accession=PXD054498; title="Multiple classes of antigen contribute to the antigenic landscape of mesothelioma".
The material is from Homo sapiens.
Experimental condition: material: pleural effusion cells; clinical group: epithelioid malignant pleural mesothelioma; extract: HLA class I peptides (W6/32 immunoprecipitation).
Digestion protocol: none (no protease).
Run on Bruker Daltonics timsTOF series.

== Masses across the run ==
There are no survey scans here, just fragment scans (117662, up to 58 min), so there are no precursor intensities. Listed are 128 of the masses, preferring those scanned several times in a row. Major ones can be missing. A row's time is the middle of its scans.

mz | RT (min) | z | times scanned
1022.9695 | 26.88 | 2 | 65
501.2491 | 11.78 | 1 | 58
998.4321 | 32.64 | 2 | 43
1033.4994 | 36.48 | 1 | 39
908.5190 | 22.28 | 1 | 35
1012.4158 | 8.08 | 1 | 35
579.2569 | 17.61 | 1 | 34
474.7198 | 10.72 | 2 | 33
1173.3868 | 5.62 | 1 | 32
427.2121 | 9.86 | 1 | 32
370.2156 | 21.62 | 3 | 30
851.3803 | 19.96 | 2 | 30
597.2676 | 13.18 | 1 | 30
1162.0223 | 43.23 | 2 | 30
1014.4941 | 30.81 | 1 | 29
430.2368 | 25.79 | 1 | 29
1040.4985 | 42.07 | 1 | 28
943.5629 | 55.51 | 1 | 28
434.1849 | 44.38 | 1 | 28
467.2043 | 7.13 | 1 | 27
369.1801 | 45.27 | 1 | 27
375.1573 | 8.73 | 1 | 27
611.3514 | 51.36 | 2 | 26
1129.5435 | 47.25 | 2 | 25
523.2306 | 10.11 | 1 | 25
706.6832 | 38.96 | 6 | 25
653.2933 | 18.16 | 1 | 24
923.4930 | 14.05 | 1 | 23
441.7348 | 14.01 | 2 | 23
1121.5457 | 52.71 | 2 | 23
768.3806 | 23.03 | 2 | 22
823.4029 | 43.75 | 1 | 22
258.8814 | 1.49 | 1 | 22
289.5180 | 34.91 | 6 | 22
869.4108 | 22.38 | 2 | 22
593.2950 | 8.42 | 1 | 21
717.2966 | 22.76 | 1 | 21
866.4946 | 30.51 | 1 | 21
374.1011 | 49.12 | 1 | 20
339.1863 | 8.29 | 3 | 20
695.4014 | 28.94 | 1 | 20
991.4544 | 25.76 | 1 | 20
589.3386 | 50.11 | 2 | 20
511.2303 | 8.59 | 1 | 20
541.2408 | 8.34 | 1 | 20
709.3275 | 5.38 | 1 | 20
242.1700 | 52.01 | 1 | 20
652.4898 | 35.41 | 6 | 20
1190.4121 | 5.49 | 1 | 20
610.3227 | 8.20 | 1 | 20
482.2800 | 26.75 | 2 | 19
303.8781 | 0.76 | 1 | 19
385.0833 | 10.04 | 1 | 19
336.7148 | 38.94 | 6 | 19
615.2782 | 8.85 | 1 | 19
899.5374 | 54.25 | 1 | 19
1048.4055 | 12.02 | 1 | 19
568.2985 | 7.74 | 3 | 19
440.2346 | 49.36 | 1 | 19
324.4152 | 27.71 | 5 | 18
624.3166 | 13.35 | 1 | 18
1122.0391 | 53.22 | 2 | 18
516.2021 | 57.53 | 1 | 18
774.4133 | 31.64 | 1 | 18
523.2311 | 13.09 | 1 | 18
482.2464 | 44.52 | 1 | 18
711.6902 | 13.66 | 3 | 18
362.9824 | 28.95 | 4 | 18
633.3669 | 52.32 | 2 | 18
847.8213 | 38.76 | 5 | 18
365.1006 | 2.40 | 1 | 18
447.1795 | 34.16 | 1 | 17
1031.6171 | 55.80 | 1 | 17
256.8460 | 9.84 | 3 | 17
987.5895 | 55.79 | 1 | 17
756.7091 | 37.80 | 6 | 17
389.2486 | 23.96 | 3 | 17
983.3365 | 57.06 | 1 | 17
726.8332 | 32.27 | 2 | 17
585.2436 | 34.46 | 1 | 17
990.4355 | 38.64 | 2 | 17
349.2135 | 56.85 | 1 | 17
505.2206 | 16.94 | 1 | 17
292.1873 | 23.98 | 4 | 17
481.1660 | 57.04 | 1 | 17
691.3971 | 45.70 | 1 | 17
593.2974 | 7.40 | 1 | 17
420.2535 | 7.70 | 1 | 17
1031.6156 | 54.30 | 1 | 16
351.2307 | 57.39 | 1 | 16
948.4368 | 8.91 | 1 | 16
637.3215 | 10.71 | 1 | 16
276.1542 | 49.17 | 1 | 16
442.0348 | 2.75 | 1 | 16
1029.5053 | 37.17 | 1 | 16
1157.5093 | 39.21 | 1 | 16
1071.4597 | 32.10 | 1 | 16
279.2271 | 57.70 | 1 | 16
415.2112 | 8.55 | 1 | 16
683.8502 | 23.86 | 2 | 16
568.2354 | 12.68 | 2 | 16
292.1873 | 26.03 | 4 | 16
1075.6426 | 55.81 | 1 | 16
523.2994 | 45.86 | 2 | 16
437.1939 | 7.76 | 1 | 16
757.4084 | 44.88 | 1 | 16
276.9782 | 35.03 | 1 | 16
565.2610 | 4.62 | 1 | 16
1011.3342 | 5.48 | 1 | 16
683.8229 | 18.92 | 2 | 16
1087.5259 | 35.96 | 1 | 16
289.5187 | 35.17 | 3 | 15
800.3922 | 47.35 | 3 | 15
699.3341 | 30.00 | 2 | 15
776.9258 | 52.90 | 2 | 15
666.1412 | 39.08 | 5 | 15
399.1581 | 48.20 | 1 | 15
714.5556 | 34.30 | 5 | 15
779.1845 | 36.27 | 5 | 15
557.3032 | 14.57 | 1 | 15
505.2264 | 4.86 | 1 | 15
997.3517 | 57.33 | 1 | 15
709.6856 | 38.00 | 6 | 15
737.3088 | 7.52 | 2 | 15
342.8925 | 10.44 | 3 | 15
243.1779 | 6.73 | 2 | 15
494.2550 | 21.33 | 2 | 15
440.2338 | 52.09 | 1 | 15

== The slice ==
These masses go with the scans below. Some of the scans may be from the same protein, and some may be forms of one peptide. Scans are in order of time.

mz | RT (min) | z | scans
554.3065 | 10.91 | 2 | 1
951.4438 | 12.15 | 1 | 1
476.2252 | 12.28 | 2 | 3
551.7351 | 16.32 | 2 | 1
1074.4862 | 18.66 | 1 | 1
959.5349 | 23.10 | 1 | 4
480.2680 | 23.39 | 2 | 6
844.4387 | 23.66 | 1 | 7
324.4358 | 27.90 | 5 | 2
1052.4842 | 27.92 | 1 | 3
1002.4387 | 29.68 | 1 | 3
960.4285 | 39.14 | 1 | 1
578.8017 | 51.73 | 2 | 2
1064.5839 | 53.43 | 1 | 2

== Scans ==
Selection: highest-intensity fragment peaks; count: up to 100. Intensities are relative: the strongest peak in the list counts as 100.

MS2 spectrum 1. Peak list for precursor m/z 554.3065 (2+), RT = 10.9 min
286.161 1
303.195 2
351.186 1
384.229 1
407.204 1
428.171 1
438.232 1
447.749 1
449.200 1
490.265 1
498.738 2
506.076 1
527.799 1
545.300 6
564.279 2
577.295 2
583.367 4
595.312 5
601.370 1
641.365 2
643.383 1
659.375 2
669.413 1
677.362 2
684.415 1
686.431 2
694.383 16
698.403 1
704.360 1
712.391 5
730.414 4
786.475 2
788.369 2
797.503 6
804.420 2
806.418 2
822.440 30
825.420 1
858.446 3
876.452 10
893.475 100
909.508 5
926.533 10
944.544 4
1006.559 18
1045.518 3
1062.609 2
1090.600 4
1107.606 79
Potential peptides: {"TLAQVRKEY": "99%"}
Identified fragments:
y4	595.312
y5	694.383
y6	822.440
y7	893.475
y8	1006.559
b8	926.533
y5-NH3	677.362
y7-NH3	876.452
y7-H2O++	438.232
b8-NH3	909.508
precursor-H2O++	545.300
precursor	1107.606
internal-QVR	384.229

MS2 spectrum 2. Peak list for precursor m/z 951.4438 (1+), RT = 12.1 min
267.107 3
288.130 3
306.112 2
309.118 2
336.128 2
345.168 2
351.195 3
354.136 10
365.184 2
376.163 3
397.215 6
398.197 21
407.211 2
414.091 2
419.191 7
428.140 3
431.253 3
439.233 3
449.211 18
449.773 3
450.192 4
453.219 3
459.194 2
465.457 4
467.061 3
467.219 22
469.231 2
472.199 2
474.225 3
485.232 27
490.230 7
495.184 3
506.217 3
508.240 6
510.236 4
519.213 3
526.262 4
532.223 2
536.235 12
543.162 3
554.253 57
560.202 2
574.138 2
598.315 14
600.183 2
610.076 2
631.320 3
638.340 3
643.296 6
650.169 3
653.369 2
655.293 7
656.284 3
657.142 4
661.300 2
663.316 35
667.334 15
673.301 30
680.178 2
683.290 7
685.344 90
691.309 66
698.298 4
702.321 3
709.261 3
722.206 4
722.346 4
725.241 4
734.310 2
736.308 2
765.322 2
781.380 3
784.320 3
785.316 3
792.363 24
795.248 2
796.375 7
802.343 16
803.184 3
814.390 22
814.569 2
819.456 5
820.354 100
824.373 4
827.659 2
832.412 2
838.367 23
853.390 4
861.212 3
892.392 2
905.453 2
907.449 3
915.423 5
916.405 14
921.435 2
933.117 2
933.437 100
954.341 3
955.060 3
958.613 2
Potential peptides: {"HESLSHEL": "99%"}
Identified fragments:
y3	398.197
y4	485.232
y5	598.315
y6	685.344
y7	814.390
b2	267.107
b3	354.136
b4	467.219
b5	554.253
b6	691.309
b7	820.354
y6-H2O	667.334
y7-H2O	796.375
b4-H2O	449.211
b5-H2O	536.235
b6-H2O	673.301
b7-H2O	802.343
a4	439.233
a5	526.262
a6	663.316
a7	792.363
precursor-H2O	933.437

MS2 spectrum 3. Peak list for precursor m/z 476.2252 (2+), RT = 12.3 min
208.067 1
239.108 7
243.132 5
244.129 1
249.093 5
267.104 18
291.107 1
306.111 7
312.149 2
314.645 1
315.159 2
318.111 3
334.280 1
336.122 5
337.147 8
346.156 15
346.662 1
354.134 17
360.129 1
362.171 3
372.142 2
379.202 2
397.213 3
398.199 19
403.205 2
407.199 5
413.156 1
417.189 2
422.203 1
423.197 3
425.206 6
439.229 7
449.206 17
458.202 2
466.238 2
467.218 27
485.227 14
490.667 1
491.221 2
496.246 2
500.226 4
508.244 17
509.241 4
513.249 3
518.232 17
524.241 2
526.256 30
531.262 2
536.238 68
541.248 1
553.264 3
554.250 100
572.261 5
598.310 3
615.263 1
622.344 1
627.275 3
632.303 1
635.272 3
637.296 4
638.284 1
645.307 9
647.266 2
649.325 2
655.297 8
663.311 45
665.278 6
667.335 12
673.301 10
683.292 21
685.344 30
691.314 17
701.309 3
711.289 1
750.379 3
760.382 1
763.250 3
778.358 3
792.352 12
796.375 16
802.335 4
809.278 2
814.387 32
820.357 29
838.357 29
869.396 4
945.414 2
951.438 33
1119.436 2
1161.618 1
The same neutral mass as scan 2, at another charge and at about the same time. The peaks in common include that scan's b5, b6, b7, y3, y4, y5, y6 and y7.
Potential peptides: {"HESLSHEL": "99%"}
Identified fragments:
y3	398.199
y4	485.227
y5	598.310
y6	685.344
y7	814.387
b2	267.104
b3	354.134
b4	467.218
b5	554.250
b6	691.314
b6++	346.156
b7	820.357
y2-H2O	243.132
y6-H2O	667.335
y7-H2O	796.375
b2-H2O	249.093
b3-H2O	336.122
b4-H2O	449.206
b5-H2O	536.238
b6-H2O	673.301
b6-H2O++	337.147
b7-H2O	802.335
a2	239.108
a4	439.229
a5	526.256
a6	663.311
a7	792.352
precursor	951.438
internal-ESLS	417.189
internal-SLSH	425.206
b6++ isotope	346.662

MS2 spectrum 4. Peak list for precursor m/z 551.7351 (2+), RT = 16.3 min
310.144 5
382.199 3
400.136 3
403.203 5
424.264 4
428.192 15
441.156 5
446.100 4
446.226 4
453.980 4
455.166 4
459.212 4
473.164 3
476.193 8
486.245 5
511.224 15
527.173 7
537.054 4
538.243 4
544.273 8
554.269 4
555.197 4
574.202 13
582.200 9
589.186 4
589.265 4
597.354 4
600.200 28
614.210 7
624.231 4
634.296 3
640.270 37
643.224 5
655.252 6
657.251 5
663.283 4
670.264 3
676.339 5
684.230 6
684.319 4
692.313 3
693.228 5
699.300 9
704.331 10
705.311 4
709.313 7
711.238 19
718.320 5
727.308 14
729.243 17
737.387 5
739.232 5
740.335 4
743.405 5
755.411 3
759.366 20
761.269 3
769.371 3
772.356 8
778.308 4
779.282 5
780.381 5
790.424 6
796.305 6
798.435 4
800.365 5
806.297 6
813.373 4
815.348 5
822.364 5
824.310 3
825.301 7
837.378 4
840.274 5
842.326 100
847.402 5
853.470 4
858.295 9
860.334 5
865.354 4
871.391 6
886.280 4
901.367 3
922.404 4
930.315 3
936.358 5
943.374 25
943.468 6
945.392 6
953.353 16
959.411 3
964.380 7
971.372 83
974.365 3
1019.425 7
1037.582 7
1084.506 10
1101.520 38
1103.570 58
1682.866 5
Potential peptides: {"IEHMESDEL": "99%"}
Identified fragments:
y7	860.334
b4	511.224
b5	640.270
b6	727.308
b7	842.326
b8	971.372
b7-H2O	824.310
b8-H2O	953.353
a6	699.300
a8	943.374

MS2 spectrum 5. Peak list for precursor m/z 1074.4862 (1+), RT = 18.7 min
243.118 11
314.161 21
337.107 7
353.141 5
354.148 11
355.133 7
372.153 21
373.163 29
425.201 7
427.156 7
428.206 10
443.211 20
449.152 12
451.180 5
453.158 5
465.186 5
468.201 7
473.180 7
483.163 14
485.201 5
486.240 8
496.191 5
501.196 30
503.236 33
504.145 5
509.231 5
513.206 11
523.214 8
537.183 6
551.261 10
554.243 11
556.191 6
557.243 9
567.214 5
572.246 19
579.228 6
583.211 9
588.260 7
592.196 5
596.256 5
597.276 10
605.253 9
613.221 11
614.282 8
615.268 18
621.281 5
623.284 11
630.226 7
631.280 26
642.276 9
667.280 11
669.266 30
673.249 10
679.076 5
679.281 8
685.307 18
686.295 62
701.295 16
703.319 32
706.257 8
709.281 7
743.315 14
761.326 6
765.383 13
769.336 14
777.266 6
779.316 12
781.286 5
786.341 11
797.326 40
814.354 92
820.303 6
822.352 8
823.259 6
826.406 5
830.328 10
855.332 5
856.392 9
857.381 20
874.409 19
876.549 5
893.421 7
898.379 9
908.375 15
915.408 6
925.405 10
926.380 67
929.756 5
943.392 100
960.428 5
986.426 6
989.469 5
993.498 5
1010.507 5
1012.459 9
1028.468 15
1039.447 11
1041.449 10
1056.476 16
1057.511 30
Potential peptides: {"AELEENQEL": "99%"}
Identified fragments:
y4	503.236
y6	761.326
y7	874.409
b4	443.211
b5	572.246
b6	686.295
b7	814.354
b8	943.392
y6-H2O	743.315
y7-H2O	856.392
y7-NH3	857.381
y8-NH3	986.426
b4-H2O	425.201
b5-H2O	554.243
b6-NH3	669.266
b7-NH3	797.326
a8	915.408
precursor-H2O	1056.476
internal-ENQ	372.153
internal-EENQ	501.196

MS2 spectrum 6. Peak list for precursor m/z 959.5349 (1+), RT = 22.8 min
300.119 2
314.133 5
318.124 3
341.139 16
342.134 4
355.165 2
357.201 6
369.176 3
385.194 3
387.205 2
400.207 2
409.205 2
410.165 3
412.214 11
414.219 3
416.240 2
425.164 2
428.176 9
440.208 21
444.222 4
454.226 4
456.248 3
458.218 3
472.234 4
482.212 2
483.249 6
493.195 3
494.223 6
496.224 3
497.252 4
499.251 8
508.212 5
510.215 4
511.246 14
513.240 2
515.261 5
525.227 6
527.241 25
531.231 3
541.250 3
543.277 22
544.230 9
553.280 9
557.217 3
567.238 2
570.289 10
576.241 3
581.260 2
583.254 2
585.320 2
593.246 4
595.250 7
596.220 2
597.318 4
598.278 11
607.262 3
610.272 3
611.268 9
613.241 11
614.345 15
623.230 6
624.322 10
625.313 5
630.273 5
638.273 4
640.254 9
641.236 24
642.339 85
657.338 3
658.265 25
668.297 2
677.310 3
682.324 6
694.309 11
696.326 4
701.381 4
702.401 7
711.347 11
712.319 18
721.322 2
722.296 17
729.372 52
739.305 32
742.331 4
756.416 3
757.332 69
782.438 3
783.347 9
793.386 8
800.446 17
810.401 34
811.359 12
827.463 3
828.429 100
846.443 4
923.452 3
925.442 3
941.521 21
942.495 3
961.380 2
Potential peptides: {"KEVGEVSVL": "99%"}
Identified fragments:
y7	702.401
b3	357.201
b4	414.219
b5	543.277
b6	642.339
b7	729.372
b8	828.429
y6-H2O	585.320
b6-H2O	624.322
b6-NH3	625.313
b7-H2O	711.347
b7-NH3	712.319
b8-H2O	810.401
a6	614.345
a7	701.381
a8	800.446
precursor-H2O	941.521
precursor-NH3	942.495
Probably co-isolated: TESPENVAL, 1+, precursor 959.46. Ions: b3 318.124, y4 416.240, b6 658.265, b7 757.332

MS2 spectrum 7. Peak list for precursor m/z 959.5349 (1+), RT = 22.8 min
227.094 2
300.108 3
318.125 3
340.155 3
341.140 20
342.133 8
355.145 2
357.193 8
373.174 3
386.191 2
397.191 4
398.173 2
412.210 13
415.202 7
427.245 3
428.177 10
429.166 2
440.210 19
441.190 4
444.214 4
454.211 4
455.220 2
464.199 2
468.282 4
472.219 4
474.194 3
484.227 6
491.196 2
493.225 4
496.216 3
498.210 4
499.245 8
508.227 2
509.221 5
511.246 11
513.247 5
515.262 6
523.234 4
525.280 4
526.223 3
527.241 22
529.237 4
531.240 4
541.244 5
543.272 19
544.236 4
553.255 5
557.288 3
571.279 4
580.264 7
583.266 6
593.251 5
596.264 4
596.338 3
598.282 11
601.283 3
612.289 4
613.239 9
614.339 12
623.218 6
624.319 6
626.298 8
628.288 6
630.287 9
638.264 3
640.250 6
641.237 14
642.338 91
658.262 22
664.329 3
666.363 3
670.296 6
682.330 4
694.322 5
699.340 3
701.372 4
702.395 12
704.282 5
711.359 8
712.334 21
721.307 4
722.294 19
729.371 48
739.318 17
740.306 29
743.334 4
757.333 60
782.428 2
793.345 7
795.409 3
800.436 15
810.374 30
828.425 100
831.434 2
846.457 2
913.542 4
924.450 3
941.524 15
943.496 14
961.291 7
Same precursor as scan 6 and at about the same time. The peaks in common include that scan's b5, b6, b7, b8 and y7.
Potential peptides: {"KEVGEVSVL": "99%"}
Identified fragments:
y7	702.395
y8	831.434
b5	543.272
b6	642.338
b7	729.371
b8	828.425
b6-H2O	624.319
b7-H2O	711.359
b7-NH3	712.334
a6	614.339
a7	701.372
a8	800.436
precursor-H2O	941.524

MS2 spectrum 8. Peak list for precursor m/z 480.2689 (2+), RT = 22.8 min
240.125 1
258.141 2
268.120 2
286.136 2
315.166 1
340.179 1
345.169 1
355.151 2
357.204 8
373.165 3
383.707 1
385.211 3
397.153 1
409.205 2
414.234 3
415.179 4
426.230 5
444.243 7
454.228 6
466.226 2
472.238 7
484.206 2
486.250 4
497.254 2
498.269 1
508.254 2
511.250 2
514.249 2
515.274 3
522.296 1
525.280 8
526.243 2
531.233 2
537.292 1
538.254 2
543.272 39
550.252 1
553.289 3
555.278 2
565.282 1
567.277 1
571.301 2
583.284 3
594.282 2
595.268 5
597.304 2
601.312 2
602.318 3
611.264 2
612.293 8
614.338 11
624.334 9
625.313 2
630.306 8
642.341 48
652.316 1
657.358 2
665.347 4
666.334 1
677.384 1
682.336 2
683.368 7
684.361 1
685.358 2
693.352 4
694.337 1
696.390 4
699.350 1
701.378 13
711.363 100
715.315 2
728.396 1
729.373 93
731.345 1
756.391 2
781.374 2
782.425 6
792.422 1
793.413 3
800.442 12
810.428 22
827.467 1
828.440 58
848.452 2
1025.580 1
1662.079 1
The same neutral mass as scan 6, in a different charge state and at about the same time. Recurring here: scan 6's b3, b5, b6, b7 and b8.
Potential peptides: {"KEVGEVSVL": "99%"}
Identified fragments:
b2	258.141
b3	357.204
b4	414.234
b5	543.272
b6	642.341
b7	729.373
b8	828.440
b3-NH3	340.179
b5-NH3	526.243
b6-H2O	624.334
b6-NH3	625.313
b7-H2O	711.363
b8-H2O	810.428
a5	515.274
a6	614.338
a7	701.378
a8	800.442
internal-EVG	286.136
internal-GEVS	373.165
internal-VGEV	385.211
internal-EVGE	415.179

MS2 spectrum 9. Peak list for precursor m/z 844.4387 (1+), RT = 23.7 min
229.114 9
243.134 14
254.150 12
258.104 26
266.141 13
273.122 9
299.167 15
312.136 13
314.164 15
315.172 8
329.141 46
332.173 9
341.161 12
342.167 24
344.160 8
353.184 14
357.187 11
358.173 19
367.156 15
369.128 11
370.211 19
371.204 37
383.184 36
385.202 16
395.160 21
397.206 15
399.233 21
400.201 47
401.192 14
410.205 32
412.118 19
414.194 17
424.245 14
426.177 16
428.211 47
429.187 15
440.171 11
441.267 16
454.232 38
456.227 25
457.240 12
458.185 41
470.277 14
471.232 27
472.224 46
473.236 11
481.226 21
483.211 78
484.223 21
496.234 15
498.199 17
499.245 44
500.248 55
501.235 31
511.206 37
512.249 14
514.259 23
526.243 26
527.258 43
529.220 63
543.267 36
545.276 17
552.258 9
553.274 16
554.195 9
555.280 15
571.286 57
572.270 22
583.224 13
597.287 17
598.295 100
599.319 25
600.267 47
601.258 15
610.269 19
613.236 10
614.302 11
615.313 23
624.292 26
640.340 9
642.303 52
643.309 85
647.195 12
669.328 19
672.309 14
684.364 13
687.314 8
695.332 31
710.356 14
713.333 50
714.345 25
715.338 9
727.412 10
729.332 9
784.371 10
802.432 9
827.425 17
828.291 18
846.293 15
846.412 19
Potential peptides: {"LEAADAAAL": "65%", "LAEDAAAAI": "10%", "QELEAAAL": "10%"}
Identified fragments (best match):
b2	243.134
b3	314.164
b4	385.202
b5	500.248
b6	571.286
b7	642.303
b8	713.333
b6-H2O	553.274
b7-H2O	624.292
b8-H2O	695.332
a6	543.267
a7	614.302
precursor-NH3	827.425
b8 isotope	714.345
b8 2nd isotope	715.338

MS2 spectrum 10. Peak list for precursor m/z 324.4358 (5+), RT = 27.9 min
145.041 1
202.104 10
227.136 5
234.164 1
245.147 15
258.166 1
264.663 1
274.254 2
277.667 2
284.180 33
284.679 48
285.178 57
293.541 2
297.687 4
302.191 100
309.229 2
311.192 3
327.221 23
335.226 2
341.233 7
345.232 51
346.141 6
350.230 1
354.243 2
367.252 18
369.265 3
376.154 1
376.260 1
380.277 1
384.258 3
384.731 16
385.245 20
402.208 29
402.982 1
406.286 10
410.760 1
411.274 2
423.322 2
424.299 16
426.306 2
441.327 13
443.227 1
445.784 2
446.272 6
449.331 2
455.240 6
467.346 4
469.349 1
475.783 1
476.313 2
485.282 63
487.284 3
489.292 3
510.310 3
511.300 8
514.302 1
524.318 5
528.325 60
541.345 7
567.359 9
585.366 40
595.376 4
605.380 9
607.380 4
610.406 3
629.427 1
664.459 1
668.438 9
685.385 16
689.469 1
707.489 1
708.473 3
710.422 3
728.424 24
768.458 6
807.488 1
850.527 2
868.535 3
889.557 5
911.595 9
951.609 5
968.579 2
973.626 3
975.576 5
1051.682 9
Potential peptides: no confident match

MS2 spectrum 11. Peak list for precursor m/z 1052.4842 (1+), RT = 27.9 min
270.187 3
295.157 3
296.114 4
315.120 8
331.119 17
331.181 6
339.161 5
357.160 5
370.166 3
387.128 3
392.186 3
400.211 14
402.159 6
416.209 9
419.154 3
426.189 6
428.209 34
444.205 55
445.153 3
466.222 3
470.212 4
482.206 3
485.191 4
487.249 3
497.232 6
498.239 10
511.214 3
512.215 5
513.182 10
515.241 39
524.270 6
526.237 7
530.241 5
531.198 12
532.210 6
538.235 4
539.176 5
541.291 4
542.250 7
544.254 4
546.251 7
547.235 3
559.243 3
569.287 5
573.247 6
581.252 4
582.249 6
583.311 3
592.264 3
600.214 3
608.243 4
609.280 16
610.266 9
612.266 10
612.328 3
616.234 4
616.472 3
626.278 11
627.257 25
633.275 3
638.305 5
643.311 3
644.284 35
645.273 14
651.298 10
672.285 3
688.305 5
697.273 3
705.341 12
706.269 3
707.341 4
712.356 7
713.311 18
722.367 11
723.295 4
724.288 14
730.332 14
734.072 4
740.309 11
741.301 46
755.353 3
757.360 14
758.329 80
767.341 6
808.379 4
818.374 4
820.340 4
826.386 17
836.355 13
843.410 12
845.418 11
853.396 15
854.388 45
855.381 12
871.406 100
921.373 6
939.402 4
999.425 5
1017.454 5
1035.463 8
Potential peptides: {"NTDIAENLY": "99%"}
Identified fragments:
y2	295.157
y4	538.235
y5	609.280
y6	722.367
b3	331.119
b4	444.205
b5	515.241
b6	644.284
b7	758.329
b8	871.406
y5-NH3	592.264
y6-NH3	705.341
b4-H2O	426.189
b5-H2O	497.232
b6-H2O	626.278
b6-NH3	627.257
b7-H2O	740.309
b7-NH3	741.301
b8-H2O	853.396
b8-NH3	854.388
a4	416.209
a5	487.249
a7	730.332
a8	843.410
precursor-NH3	1035.463
internal-IAEN	428.209
b8-NH3 isotope	855.381

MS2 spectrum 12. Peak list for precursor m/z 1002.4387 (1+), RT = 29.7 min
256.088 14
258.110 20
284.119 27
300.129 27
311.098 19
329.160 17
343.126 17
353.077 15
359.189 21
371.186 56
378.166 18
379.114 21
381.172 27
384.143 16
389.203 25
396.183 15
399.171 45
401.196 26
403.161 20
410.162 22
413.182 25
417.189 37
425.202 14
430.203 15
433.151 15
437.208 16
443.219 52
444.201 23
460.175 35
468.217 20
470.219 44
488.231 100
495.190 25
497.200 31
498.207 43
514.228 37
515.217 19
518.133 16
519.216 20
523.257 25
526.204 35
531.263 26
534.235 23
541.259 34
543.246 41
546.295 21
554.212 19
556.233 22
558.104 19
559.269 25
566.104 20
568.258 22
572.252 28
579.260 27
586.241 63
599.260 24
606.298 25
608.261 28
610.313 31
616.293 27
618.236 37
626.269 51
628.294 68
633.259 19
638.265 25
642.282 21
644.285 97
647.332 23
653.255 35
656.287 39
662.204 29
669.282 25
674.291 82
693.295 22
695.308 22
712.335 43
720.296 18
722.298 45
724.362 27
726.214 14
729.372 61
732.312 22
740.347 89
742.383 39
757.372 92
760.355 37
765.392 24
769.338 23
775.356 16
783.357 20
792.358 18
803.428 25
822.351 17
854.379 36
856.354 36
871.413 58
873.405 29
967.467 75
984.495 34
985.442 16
Potential peptides: {"ETSVAADFY": "99%"}
Identified fragments:
y2	329.160
y4	515.217
y5	586.241
y8	873.405
b4	417.189
b5	488.231
b6	559.269
b7	674.291
y4-H2O	497.200
y5-H2O	568.258
b4-H2O	399.171
b5-H2O	470.219
b6-H2O	541.259
b7-H2O	656.287
a4	389.203
precursor-NH3	985.442

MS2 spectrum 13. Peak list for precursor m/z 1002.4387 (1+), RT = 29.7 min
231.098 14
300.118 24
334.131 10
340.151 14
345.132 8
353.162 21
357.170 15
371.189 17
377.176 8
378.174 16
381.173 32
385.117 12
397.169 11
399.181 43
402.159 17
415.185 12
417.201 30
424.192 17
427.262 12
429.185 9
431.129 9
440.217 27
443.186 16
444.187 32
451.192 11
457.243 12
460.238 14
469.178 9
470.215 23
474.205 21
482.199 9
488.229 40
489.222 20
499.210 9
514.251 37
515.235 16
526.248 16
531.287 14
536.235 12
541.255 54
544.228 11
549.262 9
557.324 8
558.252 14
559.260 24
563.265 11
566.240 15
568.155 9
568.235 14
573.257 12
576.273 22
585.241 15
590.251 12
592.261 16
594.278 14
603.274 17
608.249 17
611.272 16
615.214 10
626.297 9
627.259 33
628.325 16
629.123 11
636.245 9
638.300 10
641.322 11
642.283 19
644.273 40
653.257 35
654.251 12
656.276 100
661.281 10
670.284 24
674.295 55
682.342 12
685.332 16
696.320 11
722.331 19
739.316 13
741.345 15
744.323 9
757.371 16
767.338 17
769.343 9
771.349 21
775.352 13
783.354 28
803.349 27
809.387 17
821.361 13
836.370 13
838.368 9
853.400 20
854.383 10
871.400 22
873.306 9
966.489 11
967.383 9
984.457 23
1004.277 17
The same precursor as scan 12 and at about the same time. Shared peaks include scan 12's b5, b6 and b7.
Potential peptides: {"ETSVAADFY": "99%"}
Identified fragments:
y3	444.187
y6	685.332
b2	231.098
b4	417.201
b5	488.229
b6	559.260
b7	674.295
b8	821.361
y5-H2O	568.235
b4-H2O	399.181
b5-H2O	470.215
b6-H2O	541.255
b7-H2O	656.276
b8-H2O	803.349
a5	460.238
precursor-H2O	984.457
internal-VAAD	357.170

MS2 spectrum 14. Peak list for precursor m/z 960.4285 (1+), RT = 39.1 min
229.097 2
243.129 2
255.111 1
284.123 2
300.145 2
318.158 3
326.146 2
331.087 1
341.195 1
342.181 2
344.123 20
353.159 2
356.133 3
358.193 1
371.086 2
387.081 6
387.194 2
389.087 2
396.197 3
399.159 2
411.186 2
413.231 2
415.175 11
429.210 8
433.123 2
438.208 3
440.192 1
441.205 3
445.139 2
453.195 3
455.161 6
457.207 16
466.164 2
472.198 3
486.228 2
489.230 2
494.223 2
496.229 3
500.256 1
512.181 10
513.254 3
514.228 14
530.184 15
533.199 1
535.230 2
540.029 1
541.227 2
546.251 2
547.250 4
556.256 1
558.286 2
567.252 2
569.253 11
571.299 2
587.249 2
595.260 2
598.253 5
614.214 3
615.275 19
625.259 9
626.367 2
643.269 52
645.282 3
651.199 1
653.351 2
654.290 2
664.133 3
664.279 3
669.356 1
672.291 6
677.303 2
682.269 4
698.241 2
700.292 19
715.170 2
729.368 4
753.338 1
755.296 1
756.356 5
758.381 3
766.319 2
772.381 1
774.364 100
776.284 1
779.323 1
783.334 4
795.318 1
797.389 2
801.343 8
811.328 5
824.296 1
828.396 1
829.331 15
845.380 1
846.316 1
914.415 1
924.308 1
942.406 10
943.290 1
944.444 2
Potential peptides: {"GEPMDLGEL": "99%"}
Identified fragments:
y3	318.158
y6	677.303
y7	774.364
b3	284.123
b5	530.184
b6	643.269
b7	700.292
b8	829.331
y2-H2O	243.129
y4-H2O	413.231
y7-H2O	756.356
b5-H2O	512.181
b6-H2O	625.259
b7-H2O	682.269
b8-H2O	811.328
a6	615.275
a7	672.291
a8	801.343
precursor-H2O	942.406
internal-PM	229.097
internal-PMD	344.123
internal-DLGE	415.175
internal-PMDL	457.207
internal-PMDLG	514.228

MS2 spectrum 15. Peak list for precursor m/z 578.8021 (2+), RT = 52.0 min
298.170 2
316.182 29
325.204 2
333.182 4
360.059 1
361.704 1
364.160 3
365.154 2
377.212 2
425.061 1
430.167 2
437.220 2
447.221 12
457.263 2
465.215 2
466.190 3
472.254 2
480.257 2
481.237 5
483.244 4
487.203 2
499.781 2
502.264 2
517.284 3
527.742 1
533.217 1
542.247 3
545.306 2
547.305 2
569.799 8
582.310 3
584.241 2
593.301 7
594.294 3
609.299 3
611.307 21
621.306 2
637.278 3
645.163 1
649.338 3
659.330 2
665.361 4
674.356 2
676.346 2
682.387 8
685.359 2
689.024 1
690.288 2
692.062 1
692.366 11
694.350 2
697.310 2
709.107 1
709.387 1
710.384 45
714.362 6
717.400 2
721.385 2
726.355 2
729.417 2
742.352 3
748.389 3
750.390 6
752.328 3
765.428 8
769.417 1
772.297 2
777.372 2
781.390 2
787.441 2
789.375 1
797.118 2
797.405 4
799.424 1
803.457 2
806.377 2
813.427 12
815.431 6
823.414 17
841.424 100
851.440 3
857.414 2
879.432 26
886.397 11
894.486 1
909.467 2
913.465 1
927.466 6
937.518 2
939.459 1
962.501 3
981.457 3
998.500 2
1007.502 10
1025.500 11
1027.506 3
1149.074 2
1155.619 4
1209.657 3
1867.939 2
Potential peptides: {"KTFSFVMPSL": "95%"}
Identified fragments:
y3	316.182
y4	447.221
y8	927.466
b3	377.212
b5	611.307
b6	710.384
b7	841.424
b9	1025.500
y3-H2O	298.170
y8-H2O	909.467
b5-H2O	593.301
b5-NH3	594.294
b6-H2O	692.366
b7-H2O	823.414
b9-H2O	1007.502
a6	682.387
a7	813.427
precursor-H2O++	569.799
internal-SFVM	465.215
internal-FSFV	481.237

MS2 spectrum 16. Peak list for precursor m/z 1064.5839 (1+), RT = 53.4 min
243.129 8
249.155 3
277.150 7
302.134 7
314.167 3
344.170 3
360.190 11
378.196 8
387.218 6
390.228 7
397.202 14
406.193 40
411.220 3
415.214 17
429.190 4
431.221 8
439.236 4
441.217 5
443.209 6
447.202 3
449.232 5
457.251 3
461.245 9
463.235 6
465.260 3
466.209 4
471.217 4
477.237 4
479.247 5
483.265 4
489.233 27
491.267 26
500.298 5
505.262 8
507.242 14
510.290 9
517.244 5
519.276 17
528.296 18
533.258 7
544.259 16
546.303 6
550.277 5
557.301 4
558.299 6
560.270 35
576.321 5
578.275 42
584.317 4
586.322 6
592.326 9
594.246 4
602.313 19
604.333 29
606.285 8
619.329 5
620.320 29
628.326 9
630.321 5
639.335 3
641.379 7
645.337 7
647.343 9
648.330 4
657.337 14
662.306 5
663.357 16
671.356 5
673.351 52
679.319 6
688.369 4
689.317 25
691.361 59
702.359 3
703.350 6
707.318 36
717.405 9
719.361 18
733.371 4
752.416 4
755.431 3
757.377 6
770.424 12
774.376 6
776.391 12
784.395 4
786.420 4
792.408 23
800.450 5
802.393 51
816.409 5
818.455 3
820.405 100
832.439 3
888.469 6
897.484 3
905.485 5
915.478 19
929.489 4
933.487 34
Potential peptides: {"LEYLTAEIL": "99%"}
Identified fragments:
y5	546.303
b2	243.129
b3	406.193
b4	519.276
b5	620.320
b6	691.361
b7	820.405
b8	933.487
y5-H2O	528.296
y6-H2O	641.379
b5-H2O	602.313
b6-H2O	673.351
b7-H2O	802.393
b8-H2O	915.478
a3	378.196
a5	592.326
a6	663.357
a7	792.408
a8	905.485
internal-TAE	302.134
internal-AEI	314.167
internal-LTAE	415.214
internal-YLTA	449.232
internal-EYLT	507.242

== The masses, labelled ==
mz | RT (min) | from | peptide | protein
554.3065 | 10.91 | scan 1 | TLAQVRKEY | RNF40 (or a close relative)
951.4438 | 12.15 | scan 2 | HESLSHEL | RDH10
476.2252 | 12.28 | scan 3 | HESLSHEL | RDH10
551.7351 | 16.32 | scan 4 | IEHMESDEL | RNF40
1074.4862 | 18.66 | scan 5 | AELEENQEL | RNF40
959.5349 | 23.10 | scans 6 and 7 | KEVGEVSVL | RDH10
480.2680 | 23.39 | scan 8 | KEVGEVSVL | RDH10
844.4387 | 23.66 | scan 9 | LEAADAAAL (uncertain) | RDH10, if the peptide is right
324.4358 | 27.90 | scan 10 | not assigned | -
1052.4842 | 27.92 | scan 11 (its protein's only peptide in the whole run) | NTDIAENLY | C1GALT1 (rests on one peptide)
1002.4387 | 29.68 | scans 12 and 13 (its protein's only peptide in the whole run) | ETSVAADFY | PIK3CG (rests on one peptide)
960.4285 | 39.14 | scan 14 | GEPMDLGEL | PRPF19
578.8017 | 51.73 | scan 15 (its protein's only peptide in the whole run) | KTFSFVMPSL | SLC37A4 (rests on one peptide)
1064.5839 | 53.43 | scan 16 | LEYLTAEIL | H2AC4 (or a close relative)

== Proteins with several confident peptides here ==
- Scans 1, 4 and 5: 3 peptides of E3 ubiquitin-protein ligase BRE1B (RNF40, O75150). These scans cover residues 337-345, 427-435 and 451-459 of its 1001 residues. 1 of the peptides could also come from a close relative.
- Scans 2, 3, 6, 7 and 8: 2 peptides of Retinol dehydrogenase 10 (RDH10, Q8IZV5). These scans cover residues 134-142 and 221-228 of its 341 residues. Scan 9 may belong here too.